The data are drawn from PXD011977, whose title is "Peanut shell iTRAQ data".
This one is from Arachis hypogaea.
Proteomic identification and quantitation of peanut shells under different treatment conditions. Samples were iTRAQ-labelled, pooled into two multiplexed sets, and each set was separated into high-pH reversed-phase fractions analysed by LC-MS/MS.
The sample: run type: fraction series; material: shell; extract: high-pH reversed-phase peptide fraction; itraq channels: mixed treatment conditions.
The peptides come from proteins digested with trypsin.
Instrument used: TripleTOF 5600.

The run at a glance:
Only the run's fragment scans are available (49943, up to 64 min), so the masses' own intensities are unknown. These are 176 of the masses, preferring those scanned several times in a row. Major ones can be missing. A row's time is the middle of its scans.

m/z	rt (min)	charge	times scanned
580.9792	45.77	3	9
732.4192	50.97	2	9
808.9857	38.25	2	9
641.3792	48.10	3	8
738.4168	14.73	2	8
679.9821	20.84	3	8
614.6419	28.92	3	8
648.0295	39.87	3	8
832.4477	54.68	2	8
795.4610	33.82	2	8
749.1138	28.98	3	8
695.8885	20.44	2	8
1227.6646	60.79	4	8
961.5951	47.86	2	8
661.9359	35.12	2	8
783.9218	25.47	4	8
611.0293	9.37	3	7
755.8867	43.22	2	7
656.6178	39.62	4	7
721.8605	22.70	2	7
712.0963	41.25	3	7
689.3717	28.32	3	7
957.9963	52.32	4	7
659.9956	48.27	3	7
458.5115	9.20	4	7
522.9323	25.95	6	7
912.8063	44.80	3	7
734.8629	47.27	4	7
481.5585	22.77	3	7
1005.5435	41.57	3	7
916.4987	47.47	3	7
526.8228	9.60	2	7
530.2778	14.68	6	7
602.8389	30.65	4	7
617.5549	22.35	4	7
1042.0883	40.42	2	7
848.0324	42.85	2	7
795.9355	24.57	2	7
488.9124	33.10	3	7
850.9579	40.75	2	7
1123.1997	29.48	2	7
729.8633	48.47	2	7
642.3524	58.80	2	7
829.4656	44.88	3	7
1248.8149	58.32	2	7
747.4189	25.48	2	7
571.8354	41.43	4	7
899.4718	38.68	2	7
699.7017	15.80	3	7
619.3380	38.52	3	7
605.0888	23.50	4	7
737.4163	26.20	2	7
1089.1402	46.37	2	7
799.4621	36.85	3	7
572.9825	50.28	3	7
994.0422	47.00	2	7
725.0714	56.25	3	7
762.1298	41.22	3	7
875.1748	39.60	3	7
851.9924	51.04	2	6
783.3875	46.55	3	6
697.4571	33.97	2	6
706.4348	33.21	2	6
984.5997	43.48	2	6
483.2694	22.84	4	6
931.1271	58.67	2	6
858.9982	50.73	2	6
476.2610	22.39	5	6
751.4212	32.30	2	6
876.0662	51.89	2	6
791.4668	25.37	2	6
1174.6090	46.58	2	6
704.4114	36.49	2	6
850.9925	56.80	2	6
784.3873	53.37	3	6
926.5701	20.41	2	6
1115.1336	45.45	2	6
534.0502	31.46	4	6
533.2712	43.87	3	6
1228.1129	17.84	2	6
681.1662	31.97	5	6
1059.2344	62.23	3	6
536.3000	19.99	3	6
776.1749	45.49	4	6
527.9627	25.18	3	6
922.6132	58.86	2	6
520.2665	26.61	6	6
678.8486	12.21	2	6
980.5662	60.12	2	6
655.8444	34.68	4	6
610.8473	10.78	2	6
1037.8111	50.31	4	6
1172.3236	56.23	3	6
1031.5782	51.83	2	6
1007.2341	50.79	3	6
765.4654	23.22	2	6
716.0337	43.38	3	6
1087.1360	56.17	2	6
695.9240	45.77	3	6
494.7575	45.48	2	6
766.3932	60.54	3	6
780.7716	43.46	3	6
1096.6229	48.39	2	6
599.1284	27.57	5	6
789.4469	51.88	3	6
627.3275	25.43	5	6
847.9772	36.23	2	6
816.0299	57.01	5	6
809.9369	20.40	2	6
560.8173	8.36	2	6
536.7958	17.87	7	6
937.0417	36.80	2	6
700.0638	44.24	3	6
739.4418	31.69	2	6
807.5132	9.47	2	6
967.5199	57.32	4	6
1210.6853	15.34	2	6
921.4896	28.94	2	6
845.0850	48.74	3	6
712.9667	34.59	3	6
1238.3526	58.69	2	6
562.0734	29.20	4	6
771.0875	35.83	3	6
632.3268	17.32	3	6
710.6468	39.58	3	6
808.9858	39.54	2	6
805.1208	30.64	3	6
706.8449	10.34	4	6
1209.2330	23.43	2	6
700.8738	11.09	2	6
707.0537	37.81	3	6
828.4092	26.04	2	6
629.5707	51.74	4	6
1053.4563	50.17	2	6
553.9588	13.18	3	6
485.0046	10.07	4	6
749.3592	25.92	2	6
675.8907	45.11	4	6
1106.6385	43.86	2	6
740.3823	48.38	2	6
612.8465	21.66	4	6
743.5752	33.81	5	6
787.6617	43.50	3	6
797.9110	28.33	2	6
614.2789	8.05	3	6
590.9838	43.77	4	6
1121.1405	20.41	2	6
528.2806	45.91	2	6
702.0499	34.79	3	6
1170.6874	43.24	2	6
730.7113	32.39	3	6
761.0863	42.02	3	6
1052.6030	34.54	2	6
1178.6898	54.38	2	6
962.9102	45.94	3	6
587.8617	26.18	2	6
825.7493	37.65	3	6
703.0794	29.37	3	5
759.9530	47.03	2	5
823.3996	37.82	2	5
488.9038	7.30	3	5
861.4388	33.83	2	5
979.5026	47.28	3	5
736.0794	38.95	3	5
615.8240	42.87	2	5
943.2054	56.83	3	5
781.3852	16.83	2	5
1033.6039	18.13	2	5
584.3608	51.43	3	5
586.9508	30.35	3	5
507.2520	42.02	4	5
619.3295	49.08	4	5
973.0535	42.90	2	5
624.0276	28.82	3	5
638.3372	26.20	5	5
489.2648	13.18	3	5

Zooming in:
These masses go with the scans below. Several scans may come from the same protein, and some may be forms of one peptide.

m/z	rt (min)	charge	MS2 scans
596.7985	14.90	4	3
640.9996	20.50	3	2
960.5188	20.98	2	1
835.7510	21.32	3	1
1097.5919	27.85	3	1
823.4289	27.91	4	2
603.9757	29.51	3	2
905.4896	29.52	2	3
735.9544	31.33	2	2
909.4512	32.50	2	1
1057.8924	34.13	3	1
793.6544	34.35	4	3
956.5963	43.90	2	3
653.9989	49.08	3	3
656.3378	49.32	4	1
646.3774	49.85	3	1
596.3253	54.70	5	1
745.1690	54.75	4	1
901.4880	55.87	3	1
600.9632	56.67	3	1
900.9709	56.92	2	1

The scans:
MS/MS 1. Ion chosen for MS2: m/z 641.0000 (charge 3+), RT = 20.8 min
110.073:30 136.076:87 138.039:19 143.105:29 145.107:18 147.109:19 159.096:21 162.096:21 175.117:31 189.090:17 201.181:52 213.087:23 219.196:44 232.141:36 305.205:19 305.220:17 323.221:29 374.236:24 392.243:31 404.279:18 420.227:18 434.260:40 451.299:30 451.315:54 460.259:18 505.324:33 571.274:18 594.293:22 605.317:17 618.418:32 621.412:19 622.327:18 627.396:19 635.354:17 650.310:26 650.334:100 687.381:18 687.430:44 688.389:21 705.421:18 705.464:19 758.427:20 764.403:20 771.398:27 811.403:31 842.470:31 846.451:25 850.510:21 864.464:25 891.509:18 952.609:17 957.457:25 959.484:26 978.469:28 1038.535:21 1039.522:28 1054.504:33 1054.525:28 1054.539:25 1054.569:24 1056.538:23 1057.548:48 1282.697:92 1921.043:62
Assignments: y1+ +R 175.117; y2+ +G 232.141; y4+ +LD 460.259; y6+ +NI 687.381; y7+ +A 758.427; y9+ +SN 959.484; y10+ +P 1056.538; b1+ +(itraq8)-E 434.260; b3+ +SE 650.334; b5+ +LT 864.464; y10-H2O+ 1038.535; y10-NH3+ 1039.522; b5-H2O+ 846.451; a3+ 622.327; y6+ M+1 688.389; y10+ M+1 1057.548
Best hit: (itraq8)-ESELTPSNANILDGR as its M+1 isotope
Conf.: 85%
Not ruled out: something else 15%
Protein: peptidylprolyl isomerase (Ahy_B05g075808, A0A444Z235)

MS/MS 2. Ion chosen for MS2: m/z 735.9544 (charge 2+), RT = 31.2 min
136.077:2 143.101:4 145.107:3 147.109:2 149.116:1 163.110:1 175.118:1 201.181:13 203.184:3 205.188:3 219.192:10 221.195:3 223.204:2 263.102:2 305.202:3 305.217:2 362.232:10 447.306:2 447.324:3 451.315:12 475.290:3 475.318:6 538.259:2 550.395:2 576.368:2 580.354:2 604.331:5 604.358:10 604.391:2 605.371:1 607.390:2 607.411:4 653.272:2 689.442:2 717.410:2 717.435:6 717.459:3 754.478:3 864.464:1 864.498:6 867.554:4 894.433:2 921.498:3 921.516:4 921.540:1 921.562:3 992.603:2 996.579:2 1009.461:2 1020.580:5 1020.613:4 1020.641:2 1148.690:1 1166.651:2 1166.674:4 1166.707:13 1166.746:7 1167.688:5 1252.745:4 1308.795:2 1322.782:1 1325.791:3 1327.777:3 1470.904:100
Assignments: y1+ +K(itraq8) 451.315; y2+ +V 550.395; y3+ +G 607.411; y4+ +F 754.478; y5+ +L 867.554; b1+ +(itraq8)-G 362.232; b2+ +L 475.318; b3+ +E 604.358; b4+ +L 717.435; b5+ +F 864.498; b6+ +G 921.540; b7+ +V 1020.613; a2+ 447.324; a3+ 576.368; a7+ 992.603; p+ 1470.904
Best hit: (itraq8)-GLELFGVK(itraq8)
Conf.: 99%
Protein: Translation machinery-associated protein 22 (Ahy_B03g065687, A0A445A2A0)

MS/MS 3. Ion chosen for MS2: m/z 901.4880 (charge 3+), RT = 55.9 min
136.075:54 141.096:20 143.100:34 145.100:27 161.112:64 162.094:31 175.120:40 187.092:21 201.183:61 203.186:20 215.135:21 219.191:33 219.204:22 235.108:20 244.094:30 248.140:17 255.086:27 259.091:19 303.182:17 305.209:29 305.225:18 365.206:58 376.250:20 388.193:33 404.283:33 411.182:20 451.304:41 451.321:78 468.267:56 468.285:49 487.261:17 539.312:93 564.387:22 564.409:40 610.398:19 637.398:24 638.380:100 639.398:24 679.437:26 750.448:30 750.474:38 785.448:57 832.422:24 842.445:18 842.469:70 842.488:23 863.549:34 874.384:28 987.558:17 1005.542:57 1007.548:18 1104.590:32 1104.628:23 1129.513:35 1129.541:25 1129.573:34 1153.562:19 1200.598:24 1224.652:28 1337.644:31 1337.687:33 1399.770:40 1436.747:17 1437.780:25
Assignments: y1+ +K(itraq8) 451.321; y2+ +L 564.409; y3+ +D 679.437; y4+ +A 750.474; y5+ +L 863.549; b1+ +(itraq8)-Y 468.267; b2+ +A 539.312; b3+ +V 638.380; b4+ +F 785.448; b5+ +G 842.469; b6+ +Y 1005.542; b7+ +V 1104.590; a3+ 610.398; imm. Y 136.075
Best hit: (itraq8)-YAVFGYVTENEDFLADLK(itraq8)
Conf.: 99%
Protein: peptidylprolyl isomerase (Ahy_B05g075808, A0A444Z235)

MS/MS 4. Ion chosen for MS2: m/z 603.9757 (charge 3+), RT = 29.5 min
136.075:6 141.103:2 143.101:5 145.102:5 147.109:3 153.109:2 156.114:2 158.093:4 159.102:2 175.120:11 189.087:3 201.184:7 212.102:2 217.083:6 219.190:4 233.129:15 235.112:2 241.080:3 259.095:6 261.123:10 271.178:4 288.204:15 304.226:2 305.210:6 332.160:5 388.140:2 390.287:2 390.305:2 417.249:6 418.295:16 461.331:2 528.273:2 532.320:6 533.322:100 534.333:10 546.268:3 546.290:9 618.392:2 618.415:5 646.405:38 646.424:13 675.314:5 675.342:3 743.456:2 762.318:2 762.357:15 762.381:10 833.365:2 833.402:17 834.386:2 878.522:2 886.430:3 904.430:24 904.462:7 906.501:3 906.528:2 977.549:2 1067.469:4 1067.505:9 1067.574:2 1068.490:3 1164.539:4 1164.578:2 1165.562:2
Assignments: y1+ +R 175.120; y2+ +L 288.204; y3+ +E 417.249; y4+ +E 546.290; y5+ +E 675.342; y6+ +S 762.357; y7+ +A 833.402; y8+ +A 904.430; y9+ +Y 1067.505; y10+ +P 1164.539; b1+ +(itraq8)-I 418.295; b2+ +D 533.322; b3+ +I 646.405; b4+ +P 743.456; b5+ +Y 906.528; b6+ +A 977.549; y1-NH3+ 158.093; y2-NH3+ 271.178; y4-H2O+ 528.273; y8-H2O+ 886.430; a1+ 390.305; a3+ 618.415; int SE-CO 189.087; int SE 217.083; int PY-CO 233.129; int EE-H2O 241.080; int EE 259.095; int PY 261.123; int PYA 332.160; imm. Y 136.075; whole tag 305.210
Best hit: (itraq8)-IDIPYAASEEELR
Conf.: 99%
Protein: small monomeric GTPase (Ahy_Scaffold6g108141, A0A444WPT5)

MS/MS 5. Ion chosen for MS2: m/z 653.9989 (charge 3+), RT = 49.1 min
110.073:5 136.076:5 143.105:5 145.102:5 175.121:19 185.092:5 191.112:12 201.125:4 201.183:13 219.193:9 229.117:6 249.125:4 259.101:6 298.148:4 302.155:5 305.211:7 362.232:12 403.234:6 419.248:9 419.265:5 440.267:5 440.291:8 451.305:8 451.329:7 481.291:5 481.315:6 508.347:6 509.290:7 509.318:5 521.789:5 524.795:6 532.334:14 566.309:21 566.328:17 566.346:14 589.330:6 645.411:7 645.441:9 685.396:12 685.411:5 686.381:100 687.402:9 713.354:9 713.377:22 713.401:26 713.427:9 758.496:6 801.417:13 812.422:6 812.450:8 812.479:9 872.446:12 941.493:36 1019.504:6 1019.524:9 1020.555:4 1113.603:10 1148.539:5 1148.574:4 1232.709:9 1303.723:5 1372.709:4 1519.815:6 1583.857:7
Assignments: y1+ +R 175.121; y3+ +LD 403.234; y5+ +SV 589.330; y6+ +P 686.381; y7+ +D 801.417; y8+ +A 872.446; y9+ +F 1019.524; y10+ +E 1148.574; b1+ +(itraq8)-G 362.232; b3+ +FG 566.328; b4+ +F 713.401; b5+ +V 812.450; b6+ +E 941.493; a2+ 481.315; int PS 185.092; int VE-CO 201.125; int VE 229.117
Best hit: (itraq8)-GFGFVEFADPSVLDR
Conf.: 99%
Protein: RRM domain-containing protein (Ahy_A09g043050, A0A445BHD0)

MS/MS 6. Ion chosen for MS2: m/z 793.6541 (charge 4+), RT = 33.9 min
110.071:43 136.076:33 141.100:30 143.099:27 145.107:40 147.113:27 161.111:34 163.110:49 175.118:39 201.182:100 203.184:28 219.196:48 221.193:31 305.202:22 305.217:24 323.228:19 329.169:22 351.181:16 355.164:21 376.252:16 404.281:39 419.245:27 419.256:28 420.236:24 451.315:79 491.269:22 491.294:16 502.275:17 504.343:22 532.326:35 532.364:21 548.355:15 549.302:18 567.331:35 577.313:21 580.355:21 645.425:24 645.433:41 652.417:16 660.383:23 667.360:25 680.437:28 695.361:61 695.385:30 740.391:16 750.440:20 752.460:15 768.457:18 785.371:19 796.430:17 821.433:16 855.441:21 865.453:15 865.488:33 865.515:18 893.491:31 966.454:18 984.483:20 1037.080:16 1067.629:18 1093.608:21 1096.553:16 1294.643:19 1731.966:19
Assignments: y1+ +K(itraq8) 451.315; y2+ +E 580.355; y5+ +PST 865.488; y7+ +ID 1093.608; b1+ +(itraq8)-A 376.252; b2+ +D 491.269; b4+ +GF 695.361; b6+ +VV 893.491; b10+ 1294.643; y4-H2O+ 750.440; y11-H2O++ 740.391
Best hit: (itraq8)-ADGFVVQTGDPEGPAEGFIDPSTEK(itraq8)
Conf.: 90%
Protein: peptidylprolyl isomerase (Ahy_B05g075808, A0A444Z235)

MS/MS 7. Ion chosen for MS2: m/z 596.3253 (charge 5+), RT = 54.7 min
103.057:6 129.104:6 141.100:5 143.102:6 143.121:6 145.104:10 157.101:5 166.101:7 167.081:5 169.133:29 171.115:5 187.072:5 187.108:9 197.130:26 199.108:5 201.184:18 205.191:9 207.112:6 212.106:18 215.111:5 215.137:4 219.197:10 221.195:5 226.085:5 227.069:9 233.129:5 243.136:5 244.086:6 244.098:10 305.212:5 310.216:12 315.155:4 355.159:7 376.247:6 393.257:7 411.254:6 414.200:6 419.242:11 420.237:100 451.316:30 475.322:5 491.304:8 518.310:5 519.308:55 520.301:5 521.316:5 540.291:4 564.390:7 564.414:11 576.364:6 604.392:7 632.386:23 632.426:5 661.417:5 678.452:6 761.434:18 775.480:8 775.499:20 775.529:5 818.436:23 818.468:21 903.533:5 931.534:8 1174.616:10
Assignments: y1+ +K(itraq8) 451.316; y3+ +NL 678.452; y4+ +P 775.499; b1+ +(itraq8)-D 420.237; b2+ +V 519.308; b3+ +L 632.386; b4+ +E 761.434; b5+ +G 818.468; b6+ +I 931.534; b8+ +QD 1174.616; y3-NH3+ 661.417; a2+ 491.304; a3+ 604.392; int PV-CO 169.133; int EG 187.072; int VS 187.108; int PV 197.130; int TP 199.108; int LT 215.137; int GIQD 414.200; whole tag 305.212
Best hit: (itraq8)-DVLEGIQDVEGVSFPVLTPNLK(itraq8)
Conf.: 90%
Protein: hydroxymethylglutaryl-CoA lyase (Ahy_A04g017695, A0A445DBS4)

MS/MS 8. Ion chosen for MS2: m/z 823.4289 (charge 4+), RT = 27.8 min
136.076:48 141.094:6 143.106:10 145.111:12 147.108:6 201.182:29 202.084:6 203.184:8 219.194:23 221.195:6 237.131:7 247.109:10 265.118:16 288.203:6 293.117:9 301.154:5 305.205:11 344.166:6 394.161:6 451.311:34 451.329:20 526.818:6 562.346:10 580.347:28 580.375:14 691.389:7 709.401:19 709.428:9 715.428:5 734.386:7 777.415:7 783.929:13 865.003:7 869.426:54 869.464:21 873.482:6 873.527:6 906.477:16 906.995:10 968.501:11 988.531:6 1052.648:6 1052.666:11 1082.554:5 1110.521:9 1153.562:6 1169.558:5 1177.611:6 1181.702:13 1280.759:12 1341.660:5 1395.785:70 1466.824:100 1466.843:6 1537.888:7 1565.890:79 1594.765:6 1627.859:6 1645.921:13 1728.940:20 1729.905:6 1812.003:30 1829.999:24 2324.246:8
Assignments: y1+ +K(itraq8) 451.311; y2+ +E 580.347; y3+ +E 709.401; y4+ +C(cam) 869.426; y5+ +V 968.501; y6+ +N 1082.554; y7+ +S 1169.558; b4+ 1052.648; b4++ 526.818; b5+ +E 1181.702; b6+ +V 1280.759; b7+ +D 1395.785; b8+ +A 1466.824; b9+ +V 1565.890; b10+ +Y 1728.940; b11+ +T 1829.999; y2-H2O+ 562.346; y3-H2O+ 691.389; b11-H2O+ 1812.003; b11-NH3++ 906.995; b12-NH3++ 988.531; b15-NH3++ 1153.562; a9+ 1537.888; int YT-H2O 247.109; int YT 265.118; int TYE 394.161; imm. Y 136.076
Best hit: (itraq8)-LK(itraq8)SDEVDAVYTYESNVC(cam)EEK(itraq8)
Conf.: 99%
Protein: MD-2-related lipid-recognition domain-containing protein (Ahy_B07g088299, A0A444YE32)

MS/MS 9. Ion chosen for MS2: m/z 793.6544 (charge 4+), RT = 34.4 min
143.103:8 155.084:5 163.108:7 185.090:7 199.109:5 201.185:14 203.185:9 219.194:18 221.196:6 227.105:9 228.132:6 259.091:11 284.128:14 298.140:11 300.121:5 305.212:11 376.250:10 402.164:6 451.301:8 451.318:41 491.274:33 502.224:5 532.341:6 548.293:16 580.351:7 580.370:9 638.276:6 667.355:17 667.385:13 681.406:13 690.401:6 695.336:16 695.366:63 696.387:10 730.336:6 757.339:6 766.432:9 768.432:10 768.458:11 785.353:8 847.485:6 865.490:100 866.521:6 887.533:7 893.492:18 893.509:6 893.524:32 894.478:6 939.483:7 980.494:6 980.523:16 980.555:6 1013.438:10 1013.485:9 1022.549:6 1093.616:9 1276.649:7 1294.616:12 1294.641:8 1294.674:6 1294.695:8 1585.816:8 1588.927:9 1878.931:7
The same precursor as scan 6 and at about the same time. Shared peaks include that scan's b1+, b2+, b4+, b6+, y1+, y2+, y5+ and y7+.
Assignments: y1+ +K(itraq8) 451.318; y2+ +E 580.370; y3+ +T 681.406; y4+ +S 768.432; y5+ +P 865.490; y6+ +D 980.523; y7+ +I 1093.616; y15++ 939.483; b1+ +(itraq8)-A 376.250; b2+ +D 491.274; b3+ +G 548.293; b4+ +F 695.366; b6+ +VV 893.509; b10+ 1294.674; y5-H2O+ 847.485; b10-H2O+ 1276.649; int PS 185.090; int PE-CO 199.109; int PE 227.105; int PAE 298.140; int DPS 300.121; int QTGD 402.164; whole tag 305.212
Best hit: (itraq8)-ADGFVVQTGDPEGPAEGFIDPSTEK(itraq8)
Conf.: 99%
Protein: peptidylprolyl isomerase (Ahy_B05g075808, A0A444Z235)

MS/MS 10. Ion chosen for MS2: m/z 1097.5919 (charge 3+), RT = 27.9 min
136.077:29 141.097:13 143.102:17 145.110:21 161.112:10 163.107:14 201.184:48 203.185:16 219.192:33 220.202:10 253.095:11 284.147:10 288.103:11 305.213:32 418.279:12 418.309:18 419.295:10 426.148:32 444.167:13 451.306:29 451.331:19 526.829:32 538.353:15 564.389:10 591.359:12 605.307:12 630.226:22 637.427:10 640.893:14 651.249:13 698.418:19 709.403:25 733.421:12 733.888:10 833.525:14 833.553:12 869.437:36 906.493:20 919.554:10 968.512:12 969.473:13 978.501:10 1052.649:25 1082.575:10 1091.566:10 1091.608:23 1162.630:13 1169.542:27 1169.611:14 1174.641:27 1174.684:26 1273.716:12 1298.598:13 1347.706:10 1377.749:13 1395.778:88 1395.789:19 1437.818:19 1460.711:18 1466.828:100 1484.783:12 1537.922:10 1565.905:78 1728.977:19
The same neutral mass as scan 8, at another charge and at about the same time. Shared peaks include that scan's b4++, b7+, b8+, b9+, b10+, y3+, y4+ and y5+.
Assignments: y3+ +EEK(itraq8) 709.403; y4+ +C(cam) 869.437; y5+ +V 968.512; y8+ +ESN 1298.598; b4+ 1052.649; b4++ 526.829; b5++ +E 591.359; b6++ +V 640.893; b7+ +D 1395.789; b8+ +A 1466.828; b9+ +V 1565.905; b10+ +Y 1728.977; b11-H2O++ 906.493; p-H2O+++ 1091.566; imm. Y 136.077; whole tag 305.213
Best hit: (itraq8)-LK(itraq8)SDEVDAVYTYESNVC(cam)EEK(itraq8)
Conf.: 99%
Protein: MD-2-related lipid-recognition domain-containing protein (Ahy_B07g088299, A0A444YE32)

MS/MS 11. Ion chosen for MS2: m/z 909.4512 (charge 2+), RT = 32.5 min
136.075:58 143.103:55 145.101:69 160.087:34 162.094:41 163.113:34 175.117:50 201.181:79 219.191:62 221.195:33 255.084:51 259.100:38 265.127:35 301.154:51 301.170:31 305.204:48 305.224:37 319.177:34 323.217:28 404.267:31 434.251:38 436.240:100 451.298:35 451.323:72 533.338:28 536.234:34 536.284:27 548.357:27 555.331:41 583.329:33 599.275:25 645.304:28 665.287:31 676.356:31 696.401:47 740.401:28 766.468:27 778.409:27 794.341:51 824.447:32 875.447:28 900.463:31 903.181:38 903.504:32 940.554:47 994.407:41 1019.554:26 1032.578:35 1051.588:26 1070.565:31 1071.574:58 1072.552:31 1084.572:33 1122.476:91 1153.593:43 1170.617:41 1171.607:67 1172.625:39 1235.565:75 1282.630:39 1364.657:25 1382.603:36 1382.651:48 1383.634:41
Assignments: y1+ +R 175.117; y5+ 665.287; y6+ +E 794.341; y8+ +AE 994.407; y9+ +Q 1122.476; y10+ +L 1235.565; y11+ +F 1382.603; b2+ +(itraq8)-MF 583.329; b3+ +L 696.401; b7+ 1153.593; b8+ +E 1282.630; a2+ 555.331
Best hit: (itraq8)-MFLQAEEETMER
Conf.: 99%
Protein: PX domain-containing protein (Ahy_A02g005642, A0A445E7D1)

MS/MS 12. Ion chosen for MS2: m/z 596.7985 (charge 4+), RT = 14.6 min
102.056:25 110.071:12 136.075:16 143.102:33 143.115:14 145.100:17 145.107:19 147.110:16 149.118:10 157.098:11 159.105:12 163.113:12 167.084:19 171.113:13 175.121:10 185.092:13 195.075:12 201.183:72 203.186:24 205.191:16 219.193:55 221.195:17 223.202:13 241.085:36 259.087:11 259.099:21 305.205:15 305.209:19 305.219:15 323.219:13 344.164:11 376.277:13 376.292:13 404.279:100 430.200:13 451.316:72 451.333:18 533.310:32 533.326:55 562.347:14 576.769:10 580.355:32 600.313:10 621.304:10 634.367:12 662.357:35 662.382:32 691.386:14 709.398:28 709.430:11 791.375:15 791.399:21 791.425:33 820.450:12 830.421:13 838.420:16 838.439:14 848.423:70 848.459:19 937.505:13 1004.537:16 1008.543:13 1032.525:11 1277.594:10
Assignments: y1+ +K(itraq8) 451.316; y2+ +E 580.355; y3+ +E 709.398; y4+ +E 838.439; y5+ +V 937.505; y6+ +A 1008.543; b1+ +(itraq8)-V 404.279; b2+ +E 533.326; b3+ +E 662.357; b4+ +E 791.399; b5+ +G 848.423; b7+ +PS 1032.525; b10+ +SSA 1277.594; y2-H2O+ 562.347; y3-H2O+ 691.386; y4-H2O+ 820.450; b5-H2O+ 830.421; a1+ 376.292; a3+ 634.367; whole tag 305.209
Best hit: (itraq8)-VEEEGPSSSAVAVEEEK(itraq8)
Conf.: 99%
Protein: Patellin-3 (Ahy_A03g015856, A0A445E1H1)

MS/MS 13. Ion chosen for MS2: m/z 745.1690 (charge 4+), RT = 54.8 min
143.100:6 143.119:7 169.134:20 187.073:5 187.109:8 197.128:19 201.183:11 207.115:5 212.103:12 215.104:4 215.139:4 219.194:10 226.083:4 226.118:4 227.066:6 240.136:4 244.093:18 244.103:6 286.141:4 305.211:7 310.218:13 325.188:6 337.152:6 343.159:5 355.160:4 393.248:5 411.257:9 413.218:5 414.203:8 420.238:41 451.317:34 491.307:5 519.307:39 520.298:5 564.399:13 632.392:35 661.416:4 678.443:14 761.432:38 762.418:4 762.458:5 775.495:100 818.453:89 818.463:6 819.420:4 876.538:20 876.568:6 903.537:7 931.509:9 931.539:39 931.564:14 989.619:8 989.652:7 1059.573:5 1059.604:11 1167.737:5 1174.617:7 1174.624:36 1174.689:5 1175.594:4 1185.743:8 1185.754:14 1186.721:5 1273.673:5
The same neutral mass as scan 7, at another charge and at about the same time. Shared peaks include scan 7's b3+, b4+, b5+, b6+, b8+, y1+, y3+ and y4+.
Assignments: y1+ +K(itraq8) 451.317; y2+ +L 564.399; y3+ +N 678.443; y4+ +P 775.495; y5+ +T 876.538; y6+ +L 989.619; y8+ +PV 1185.754; b1+ +(itraq8)-D 420.238; b2+ +V 519.307; b3+ +L 632.392; b4+ +E 761.432; b5+ +G 818.453; b6+ +I 931.539; b7+ +Q 1059.604; b8+ +D 1174.624; b9+ +V 1273.673; y3-NH3+ 661.416; y8-H2O+ 1167.737; a2+ 491.307; a6+ 903.537; int PV-CO 169.134; int VS 187.109; int PV 197.128; int PN 212.103; int DV 215.104; int LT 215.139; int QD 244.093; int VEG 286.141; int PNL 325.188; int QDV 343.159; int PVLT 411.257; whole tag 305.211
Best hit: (itraq8)-DVLEGIQDVEGVSFPVLTPNLK(itraq8)
Conf.: 99%
Protein: hydroxymethylglutaryl-CoA lyase (Ahy_A04g017695, A0A445DBS4)

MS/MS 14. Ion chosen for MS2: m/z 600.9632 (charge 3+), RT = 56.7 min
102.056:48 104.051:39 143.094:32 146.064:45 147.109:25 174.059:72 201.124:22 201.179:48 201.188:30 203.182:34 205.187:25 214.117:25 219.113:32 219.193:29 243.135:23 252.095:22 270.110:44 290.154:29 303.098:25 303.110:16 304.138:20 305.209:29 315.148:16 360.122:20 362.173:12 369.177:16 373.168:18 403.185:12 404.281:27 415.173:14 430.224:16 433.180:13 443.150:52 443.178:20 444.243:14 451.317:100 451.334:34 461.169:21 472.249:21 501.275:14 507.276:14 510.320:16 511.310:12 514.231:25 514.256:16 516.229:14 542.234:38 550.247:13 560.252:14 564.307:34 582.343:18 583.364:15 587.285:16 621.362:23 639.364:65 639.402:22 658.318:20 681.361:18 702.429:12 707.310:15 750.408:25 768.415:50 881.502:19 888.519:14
Assignments: y1+ +K(itraq8) 451.317; y4+ +EGM 768.415; y5+ +L 881.502; b1+ +(ac)-M 174.059; b2+ +E 303.098; b3+ +G 360.122; b4+ +T 461.169; b6+ +VF 707.310; y4-H2O+ 750.408; b5-H2O+ 542.234; a1+ 146.064; int AAA 214.117; imm. E 102.056; imm. M 104.051; whole tag 305.209
Best hit: (ac)-MEGTVFAAALEGMK(itraq8)
Conf.: 99%
Protein: Glycolipid transfer protein domain-containing protein (Ahy_A09g043365, A0A445BI27)

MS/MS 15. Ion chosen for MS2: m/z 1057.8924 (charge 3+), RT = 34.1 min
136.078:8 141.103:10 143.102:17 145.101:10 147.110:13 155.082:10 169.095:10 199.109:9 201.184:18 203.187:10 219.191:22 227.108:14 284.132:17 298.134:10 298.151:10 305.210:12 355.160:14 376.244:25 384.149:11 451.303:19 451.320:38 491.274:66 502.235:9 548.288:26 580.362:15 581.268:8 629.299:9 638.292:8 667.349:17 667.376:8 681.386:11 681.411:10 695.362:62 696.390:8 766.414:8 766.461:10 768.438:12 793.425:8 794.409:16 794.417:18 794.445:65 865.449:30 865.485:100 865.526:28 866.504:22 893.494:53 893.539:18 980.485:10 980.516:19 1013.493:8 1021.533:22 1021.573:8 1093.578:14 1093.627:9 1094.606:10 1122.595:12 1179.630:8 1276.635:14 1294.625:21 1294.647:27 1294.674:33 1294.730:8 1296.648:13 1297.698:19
The same neutral mass as scan 9, in a different charge state and at about the same time. Recurring here: scan 9's b6+, b10+, y1+, y2+, y3+, y4+, y5+ and y6+.
Assignments: y1+ +K(itraq8) 451.320; y2+ +E 580.362; y3+ +T 681.411; y4+ +S 768.438; y5+ +P 865.485; y6+ +D 980.516; y9+ +GFI 1297.698; b1+ +(itraq8)-A 376.244; b2+ +D 491.274; b3+ +G 548.288; b4+ +F 695.362; b5+ +V 794.445; b6+ +V 893.494; b7+ +Q 1021.573; b8+ +T 1122.595; b9+ +G 1179.630; b10+ +D 1294.647; b10-H2O+ 1276.635; a8+ 1094.606; int PA-CO 141.103; int GP 155.082; int PA 169.095; int EGPA 355.160; whole tag 305.210
Best hit: (itraq8)-ADGFVVQTGDPEGPAEGFIDPSTEK(itraq8)
Conf.: 99%
Protein: peptidylprolyl isomerase (Ahy_B05g075808, A0A444Z235)

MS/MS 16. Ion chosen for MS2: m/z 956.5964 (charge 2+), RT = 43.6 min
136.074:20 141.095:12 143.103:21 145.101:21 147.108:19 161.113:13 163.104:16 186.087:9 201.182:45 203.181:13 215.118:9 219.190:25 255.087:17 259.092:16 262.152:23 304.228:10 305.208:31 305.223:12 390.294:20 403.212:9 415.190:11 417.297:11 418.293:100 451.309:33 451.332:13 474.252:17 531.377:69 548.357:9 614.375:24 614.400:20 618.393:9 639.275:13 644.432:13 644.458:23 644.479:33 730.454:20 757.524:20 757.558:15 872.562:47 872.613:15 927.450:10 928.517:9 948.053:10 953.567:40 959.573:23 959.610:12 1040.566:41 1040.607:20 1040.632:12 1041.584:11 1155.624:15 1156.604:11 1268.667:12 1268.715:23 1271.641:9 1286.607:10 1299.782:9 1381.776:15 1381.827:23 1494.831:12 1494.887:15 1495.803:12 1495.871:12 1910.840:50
Assignments: y2+ +YK(itraq8) 614.375; y5+ +PLE 953.567; y6+ +S 1040.607; y7+ +D 1155.624; y8+ +L 1268.715; y9+ +L 1381.776; y10+ +I 1494.887; b1+ +(itraq8)-I 418.293; b2+ +I 531.377; b3+ +L 644.458; b4+ +L 757.558; b5+ +D 872.562; b6+ +S 959.610; p-NH3++ 948.053; imm. Y 136.074
Best hit: (itraq8)-IILLDSPLEYK(itraq8)
Conf.: 99%
Protein: T-complex protein 1 subunit gamma (Ahy_B09g097473, A0A444XPS3)

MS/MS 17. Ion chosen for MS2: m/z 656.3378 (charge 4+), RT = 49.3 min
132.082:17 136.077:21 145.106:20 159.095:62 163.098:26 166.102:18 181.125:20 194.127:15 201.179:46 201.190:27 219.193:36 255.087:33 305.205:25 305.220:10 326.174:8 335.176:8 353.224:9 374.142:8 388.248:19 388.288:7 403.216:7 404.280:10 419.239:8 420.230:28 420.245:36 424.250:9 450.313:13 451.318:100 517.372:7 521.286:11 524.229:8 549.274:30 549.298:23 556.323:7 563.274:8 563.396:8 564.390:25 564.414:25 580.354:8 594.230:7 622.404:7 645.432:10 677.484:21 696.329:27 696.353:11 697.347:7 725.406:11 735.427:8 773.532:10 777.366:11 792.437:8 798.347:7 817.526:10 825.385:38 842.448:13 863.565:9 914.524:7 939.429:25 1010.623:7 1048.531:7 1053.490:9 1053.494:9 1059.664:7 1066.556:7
Assignments: y1+ +K(itraq8) 451.318; y3+ +LL 677.484; y4+ +W 863.565; y5+ +F 1010.623; b1+ +(itraq8)-D 420.245; b2+ +E 549.274; b3+ +F 696.353; b4+ +E 825.385; b5+ +N 939.429; b6+ +N 1053.490; a2+ 521.286
Best hit: (itraq8)-DEFENNSGSSQIFWLLK(itraq8)
Conf.: 99%
Protein: peptidylprolyl isomerase (Ahy_B05g075808, A0A444Z235)

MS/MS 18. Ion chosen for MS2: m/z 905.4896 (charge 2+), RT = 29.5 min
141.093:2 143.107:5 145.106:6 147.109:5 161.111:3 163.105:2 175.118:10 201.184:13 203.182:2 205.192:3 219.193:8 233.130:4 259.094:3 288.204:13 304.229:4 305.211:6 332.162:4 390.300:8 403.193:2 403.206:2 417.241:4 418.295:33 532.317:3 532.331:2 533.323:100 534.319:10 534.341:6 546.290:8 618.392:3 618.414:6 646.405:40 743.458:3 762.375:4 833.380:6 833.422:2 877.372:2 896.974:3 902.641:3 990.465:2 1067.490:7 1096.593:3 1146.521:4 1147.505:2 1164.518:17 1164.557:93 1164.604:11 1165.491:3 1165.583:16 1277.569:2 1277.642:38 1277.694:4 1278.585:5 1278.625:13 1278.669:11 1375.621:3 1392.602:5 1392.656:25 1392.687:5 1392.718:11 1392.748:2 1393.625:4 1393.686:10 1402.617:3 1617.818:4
Same neutral mass as scan 4, in a different charge state and at about the same time. The peaks in common include that scan's b4+, y1+, y2+, y3+, y4+, y6+, y9+ and y10+.
Assignments: y1+ +R 175.118; y2+ +L 288.204; y3+ +E 417.241; y4+ +E 546.290; y6+ +SE 762.375; y9+ +YAA 1067.490; y10+ +P 1164.557; y11+ +I 1277.642; y12+ +D 1392.656; b1+ +(itraq8)-I 418.295; b2+ +D 533.323; b3+ +I 646.405; b4+ +P 743.458; y10-H2O+ 1146.521; y10-NH3+ 1147.505; y12-NH3+ 1375.621; b12-H2O+ 1617.818; a1+ 390.300; a3+ 618.414; p-NH3++ 896.974; int EE 259.094; int PYA 332.162; whole tag 305.211
Best hit: (itraq8)-IDIPYAASEEELR
Conf.: 99%
Protein: small monomeric GTPase (Ahy_Scaffold6g108141, A0A444WPT5)

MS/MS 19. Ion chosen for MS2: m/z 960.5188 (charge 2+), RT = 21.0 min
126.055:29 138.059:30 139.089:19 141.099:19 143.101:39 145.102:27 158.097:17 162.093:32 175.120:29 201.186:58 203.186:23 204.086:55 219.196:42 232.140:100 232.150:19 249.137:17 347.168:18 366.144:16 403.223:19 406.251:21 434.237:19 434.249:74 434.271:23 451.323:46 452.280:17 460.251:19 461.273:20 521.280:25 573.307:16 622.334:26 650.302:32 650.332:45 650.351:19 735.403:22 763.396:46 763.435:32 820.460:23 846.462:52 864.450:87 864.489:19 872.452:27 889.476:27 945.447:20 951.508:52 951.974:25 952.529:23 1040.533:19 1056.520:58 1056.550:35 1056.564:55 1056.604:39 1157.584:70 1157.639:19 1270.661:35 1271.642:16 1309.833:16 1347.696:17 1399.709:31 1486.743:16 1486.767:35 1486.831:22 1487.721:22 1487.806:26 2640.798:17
Assignments: y1+ +R 175.120; y2+ +G 232.140; y3+ +D 347.168; y4+ +L 460.251; y8+ 872.452; y10+ +PS 1056.550; y11+ +T 1157.584; y12+ +L 1270.661; y13+ +E 1399.709; y14+ +S 1486.743; b1+ +(itraq8)-E 434.249; b2+ +S 521.280; b3+ +E 650.332; b5+ +LT 864.450; b10+ 1347.696; b5-H2O+ 846.462; a3+ 622.334; p-H2O++ 951.508; p-NH3++ 951.974
Best hit: (itraq8)-ESELTPSNANILDGR
Conf.: 99%
Protein: peptidylprolyl isomerase (Ahy_B05g075808, A0A444Z235)

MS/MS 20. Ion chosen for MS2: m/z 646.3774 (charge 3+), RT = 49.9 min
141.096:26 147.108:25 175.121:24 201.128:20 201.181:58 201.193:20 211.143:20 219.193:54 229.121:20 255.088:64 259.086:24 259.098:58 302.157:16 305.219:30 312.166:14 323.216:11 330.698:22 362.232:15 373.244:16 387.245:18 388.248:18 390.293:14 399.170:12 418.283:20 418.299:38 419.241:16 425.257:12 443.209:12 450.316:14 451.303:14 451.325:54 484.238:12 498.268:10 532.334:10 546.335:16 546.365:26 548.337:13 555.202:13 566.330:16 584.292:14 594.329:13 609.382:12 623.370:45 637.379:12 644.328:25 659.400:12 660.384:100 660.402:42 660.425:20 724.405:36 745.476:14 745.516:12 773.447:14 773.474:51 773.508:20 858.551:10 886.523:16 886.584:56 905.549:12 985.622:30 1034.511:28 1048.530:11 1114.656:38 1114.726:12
Assignments: y1+ +K(itraq8) 451.325; y3+ +GD 623.370; y4+ +T 724.405; b1+ +(itraq8)-L 418.299; b2+ +Q 546.365; b3+ +N 660.402; b4+ +L 773.474; b5+ +L 886.584; b6+ +V 985.622; b7+ +E 1114.656; y2-H2O+ 548.337
Best hit: (itraq8)-LQNLLVEVTGDK(itraq8)
Conf.: 99%
Protein: Peptidase M50 domain-containing protein (Ahy_B06g084022, A0A444YR40)

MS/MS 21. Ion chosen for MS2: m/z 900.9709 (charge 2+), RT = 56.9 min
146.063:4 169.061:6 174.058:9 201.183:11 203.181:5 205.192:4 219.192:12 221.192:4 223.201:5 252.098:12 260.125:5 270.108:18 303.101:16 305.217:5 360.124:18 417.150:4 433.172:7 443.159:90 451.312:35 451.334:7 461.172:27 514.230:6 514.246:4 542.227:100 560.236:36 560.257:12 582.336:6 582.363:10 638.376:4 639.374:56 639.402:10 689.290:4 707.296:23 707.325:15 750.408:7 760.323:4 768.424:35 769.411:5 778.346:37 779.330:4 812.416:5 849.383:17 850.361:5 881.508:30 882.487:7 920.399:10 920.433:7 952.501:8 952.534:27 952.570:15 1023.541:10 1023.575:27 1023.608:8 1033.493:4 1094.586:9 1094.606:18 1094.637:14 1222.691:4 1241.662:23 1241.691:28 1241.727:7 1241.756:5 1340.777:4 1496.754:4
The same neutral mass as scan 14, at another charge and at about the same time. Shared peaks include scan 14's b1+, b2+, b3+, b4+, b6+, y1+, y4+ and y5+.
Assignments: y1+ +K(itraq8) 451.312; y2+ +M 582.363; y3+ +G 639.374; y4+ +E 768.424; y5+ +L 881.508; y6+ +A 952.534; y7+ +A 1023.575; y8+ +A 1094.606; y9+ +F 1241.691; y10+ +V 1340.777; b1+ +(ac)-M 174.058; b2+ +E 303.101; b3+ +G 360.124; b4+ +T 461.172; b5+ +V 560.236; b6+ +F 707.296; b7+ +A 778.346; b8+ +A 849.383; b9+ +A 920.433; b10+ +L 1033.493; y4-H2O+ 750.408; b4-H2O+ 443.159; b5-H2O+ 542.227; b6-H2O+ 689.290; b7-H2O+ 760.323; a1+ 146.063; a4+ 433.172
Best hit: (ac)-MEGTVFAAALEGMK(itraq8)
Conf.: 99%
Protein: Glycolipid transfer protein domain-containing protein (Ahy_A09g043365, A0A445BI27)

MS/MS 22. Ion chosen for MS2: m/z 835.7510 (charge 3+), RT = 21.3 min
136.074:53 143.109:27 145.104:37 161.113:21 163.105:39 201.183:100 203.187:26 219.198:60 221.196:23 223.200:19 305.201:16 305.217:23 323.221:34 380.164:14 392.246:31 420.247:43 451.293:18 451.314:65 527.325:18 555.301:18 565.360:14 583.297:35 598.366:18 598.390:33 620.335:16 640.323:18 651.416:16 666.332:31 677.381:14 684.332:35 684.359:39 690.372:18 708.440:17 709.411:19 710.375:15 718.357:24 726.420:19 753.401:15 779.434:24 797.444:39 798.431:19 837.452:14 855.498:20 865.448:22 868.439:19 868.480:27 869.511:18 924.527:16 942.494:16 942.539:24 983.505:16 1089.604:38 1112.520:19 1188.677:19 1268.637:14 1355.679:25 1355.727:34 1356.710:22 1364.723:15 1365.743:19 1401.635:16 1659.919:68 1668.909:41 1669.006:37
Assignments: y1+ +K(itraq8) 451.314; y2+ +F 598.390; y4+ +EQ 855.498; y5+ +S 942.539; b1+ +(itraq8)-D 420.247; b2+ +Y 583.297; b3+ +T 684.359; b4+ +I 797.444; b5+ +A 868.480; b6+ +N(deam) 983.505; y3-H2O+ 708.440; y3-NH3+ 709.411; y5-H2O+ 924.527; b3-H2O+ 666.332; b4-H2O+ 779.434; a1+ 392.246; a2+ 555.301; imm. Y 136.074; whole tag 305.217
Best hit: (itraq8)-DYTIAN(deam)ESSNYSEQFK(itraq8)
Conf.: 85%
Not ruled out: (itraq8)-DYTIANESSNYSEQFK(itraq8) as its M+1 isotope 10%
The extra dalton could be deamidation or an isotope peak.
Protein: PI31 proteasome regulator N-terminal domain-containing protein (Ahy_B02g060867, A0A445AJK6)

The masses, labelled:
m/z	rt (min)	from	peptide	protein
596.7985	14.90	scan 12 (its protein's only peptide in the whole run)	(itraq8)-VEEEGPSSSAVAVEEEK(itraq8)	Patellin-3 (A0A445E1H1) (rests on one peptide)
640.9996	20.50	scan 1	(itraq8)-ESELTPSNANILDGR as its M+1 isotope	peptidylprolyl isomerase (A0A444Z235)
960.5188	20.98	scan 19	(itraq8)-ESELTPSNANILDGR	peptidylprolyl isomerase (A0A444Z235)
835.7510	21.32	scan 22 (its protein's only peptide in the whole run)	(itraq8)-DYTIAN(deam)ESSNYSEQFK(itraq8)	PI31 proteasome regulator N-terminal domain-containing protein (A0A445AJK6) (rests on one peptide)
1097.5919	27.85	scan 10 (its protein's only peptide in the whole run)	(itraq8)-LK(itraq8)SDEVDAVYTYESNVC(cam)EEK(itraq8)	MD-2-related lipid-recognition domain-containing protein (A0A444YE32) (rests on one peptide)
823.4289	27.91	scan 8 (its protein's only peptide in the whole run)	(itraq8)-LK(itraq8)SDEVDAVYTYESNVC(cam)EEK(itraq8)	MD-2-related lipid-recognition domain-containing protein (A0A444YE32) (rests on one peptide)
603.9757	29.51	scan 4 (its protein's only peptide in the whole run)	(itraq8)-IDIPYAASEEELR	small monomeric GTPase (A0A444WPT5) (rests on one peptide)
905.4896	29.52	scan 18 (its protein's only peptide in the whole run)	(itraq8)-IDIPYAASEEELR	small monomeric GTPase (A0A444WPT5) (rests on one peptide)
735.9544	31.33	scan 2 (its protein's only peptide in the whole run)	(itraq8)-GLELFGVK(itraq8)	Translation machinery-associated protein 22 (A0A445A2A0) (rests on one peptide)
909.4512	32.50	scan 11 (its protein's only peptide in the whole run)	(itraq8)-MFLQAEEETMER	PX domain-containing protein (A0A445E7D1) (rests on one peptide)
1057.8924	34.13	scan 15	(itraq8)-ADGFVVQTGDPEGPAEGFIDPSTEK(itraq8)	peptidylprolyl isomerase (A0A444Z235)
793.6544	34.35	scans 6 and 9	(itraq8)-ADGFVVQTGDPEGPAEGFIDPSTEK(itraq8)	peptidylprolyl isomerase (A0A444Z235)
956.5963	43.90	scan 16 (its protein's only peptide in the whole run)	(itraq8)-IILLDSPLEYK(itraq8)	T-complex protein 1 subunit gamma (A0A444XPS3) (rests on one peptide)
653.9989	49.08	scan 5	(itraq8)-GFGFVEFADPSVLDR	RRM domain-containing protein (A0A445BHD0)
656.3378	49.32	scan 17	(itraq8)-DEFENNSGSSQIFWLLK(itraq8)	peptidylprolyl isomerase (A0A444Z235)
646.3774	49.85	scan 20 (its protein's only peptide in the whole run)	(itraq8)-LQNLLVEVTGDK(itraq8)	Peptidase M50 domain-containing protein (A0A444YR40) (rests on one peptide)
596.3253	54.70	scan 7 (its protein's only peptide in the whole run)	(itraq8)-DVLEGIQDVEGVSFPVLTPNLK(itraq8)	hydroxymethylglutaryl-CoA lyase (A0A445DBS4) (rests on one peptide)
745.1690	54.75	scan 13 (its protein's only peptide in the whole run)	(itraq8)-DVLEGIQDVEGVSFPVLTPNLK(itraq8)	hydroxymethylglutaryl-CoA lyase (A0A445DBS4) (rests on one peptide)
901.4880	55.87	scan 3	(itraq8)-YAVFGYVTENEDFLADLK(itraq8)	peptidylprolyl isomerase (A0A444Z235)
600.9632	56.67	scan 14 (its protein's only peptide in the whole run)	(ac)-MEGTVFAAALEGMK(itraq8)	Glycolipid transfer protein domain-containing protein (A0A445BI27) (rests on one peptide)
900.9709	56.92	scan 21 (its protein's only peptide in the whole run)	(ac)-MEGTVFAAALEGMK(itraq8)	Glycolipid transfer protein domain-containing protein (A0A445BI27) (rests on one peptide)

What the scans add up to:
- Scans 1, 3, 6, 9, 15, 17 and 19: 4 peptides of peptidylprolyl isomerase (Ahy_B05g075808, A0A444Z235). These scans cover residues 391-415 and 462-511 of its 537 residues.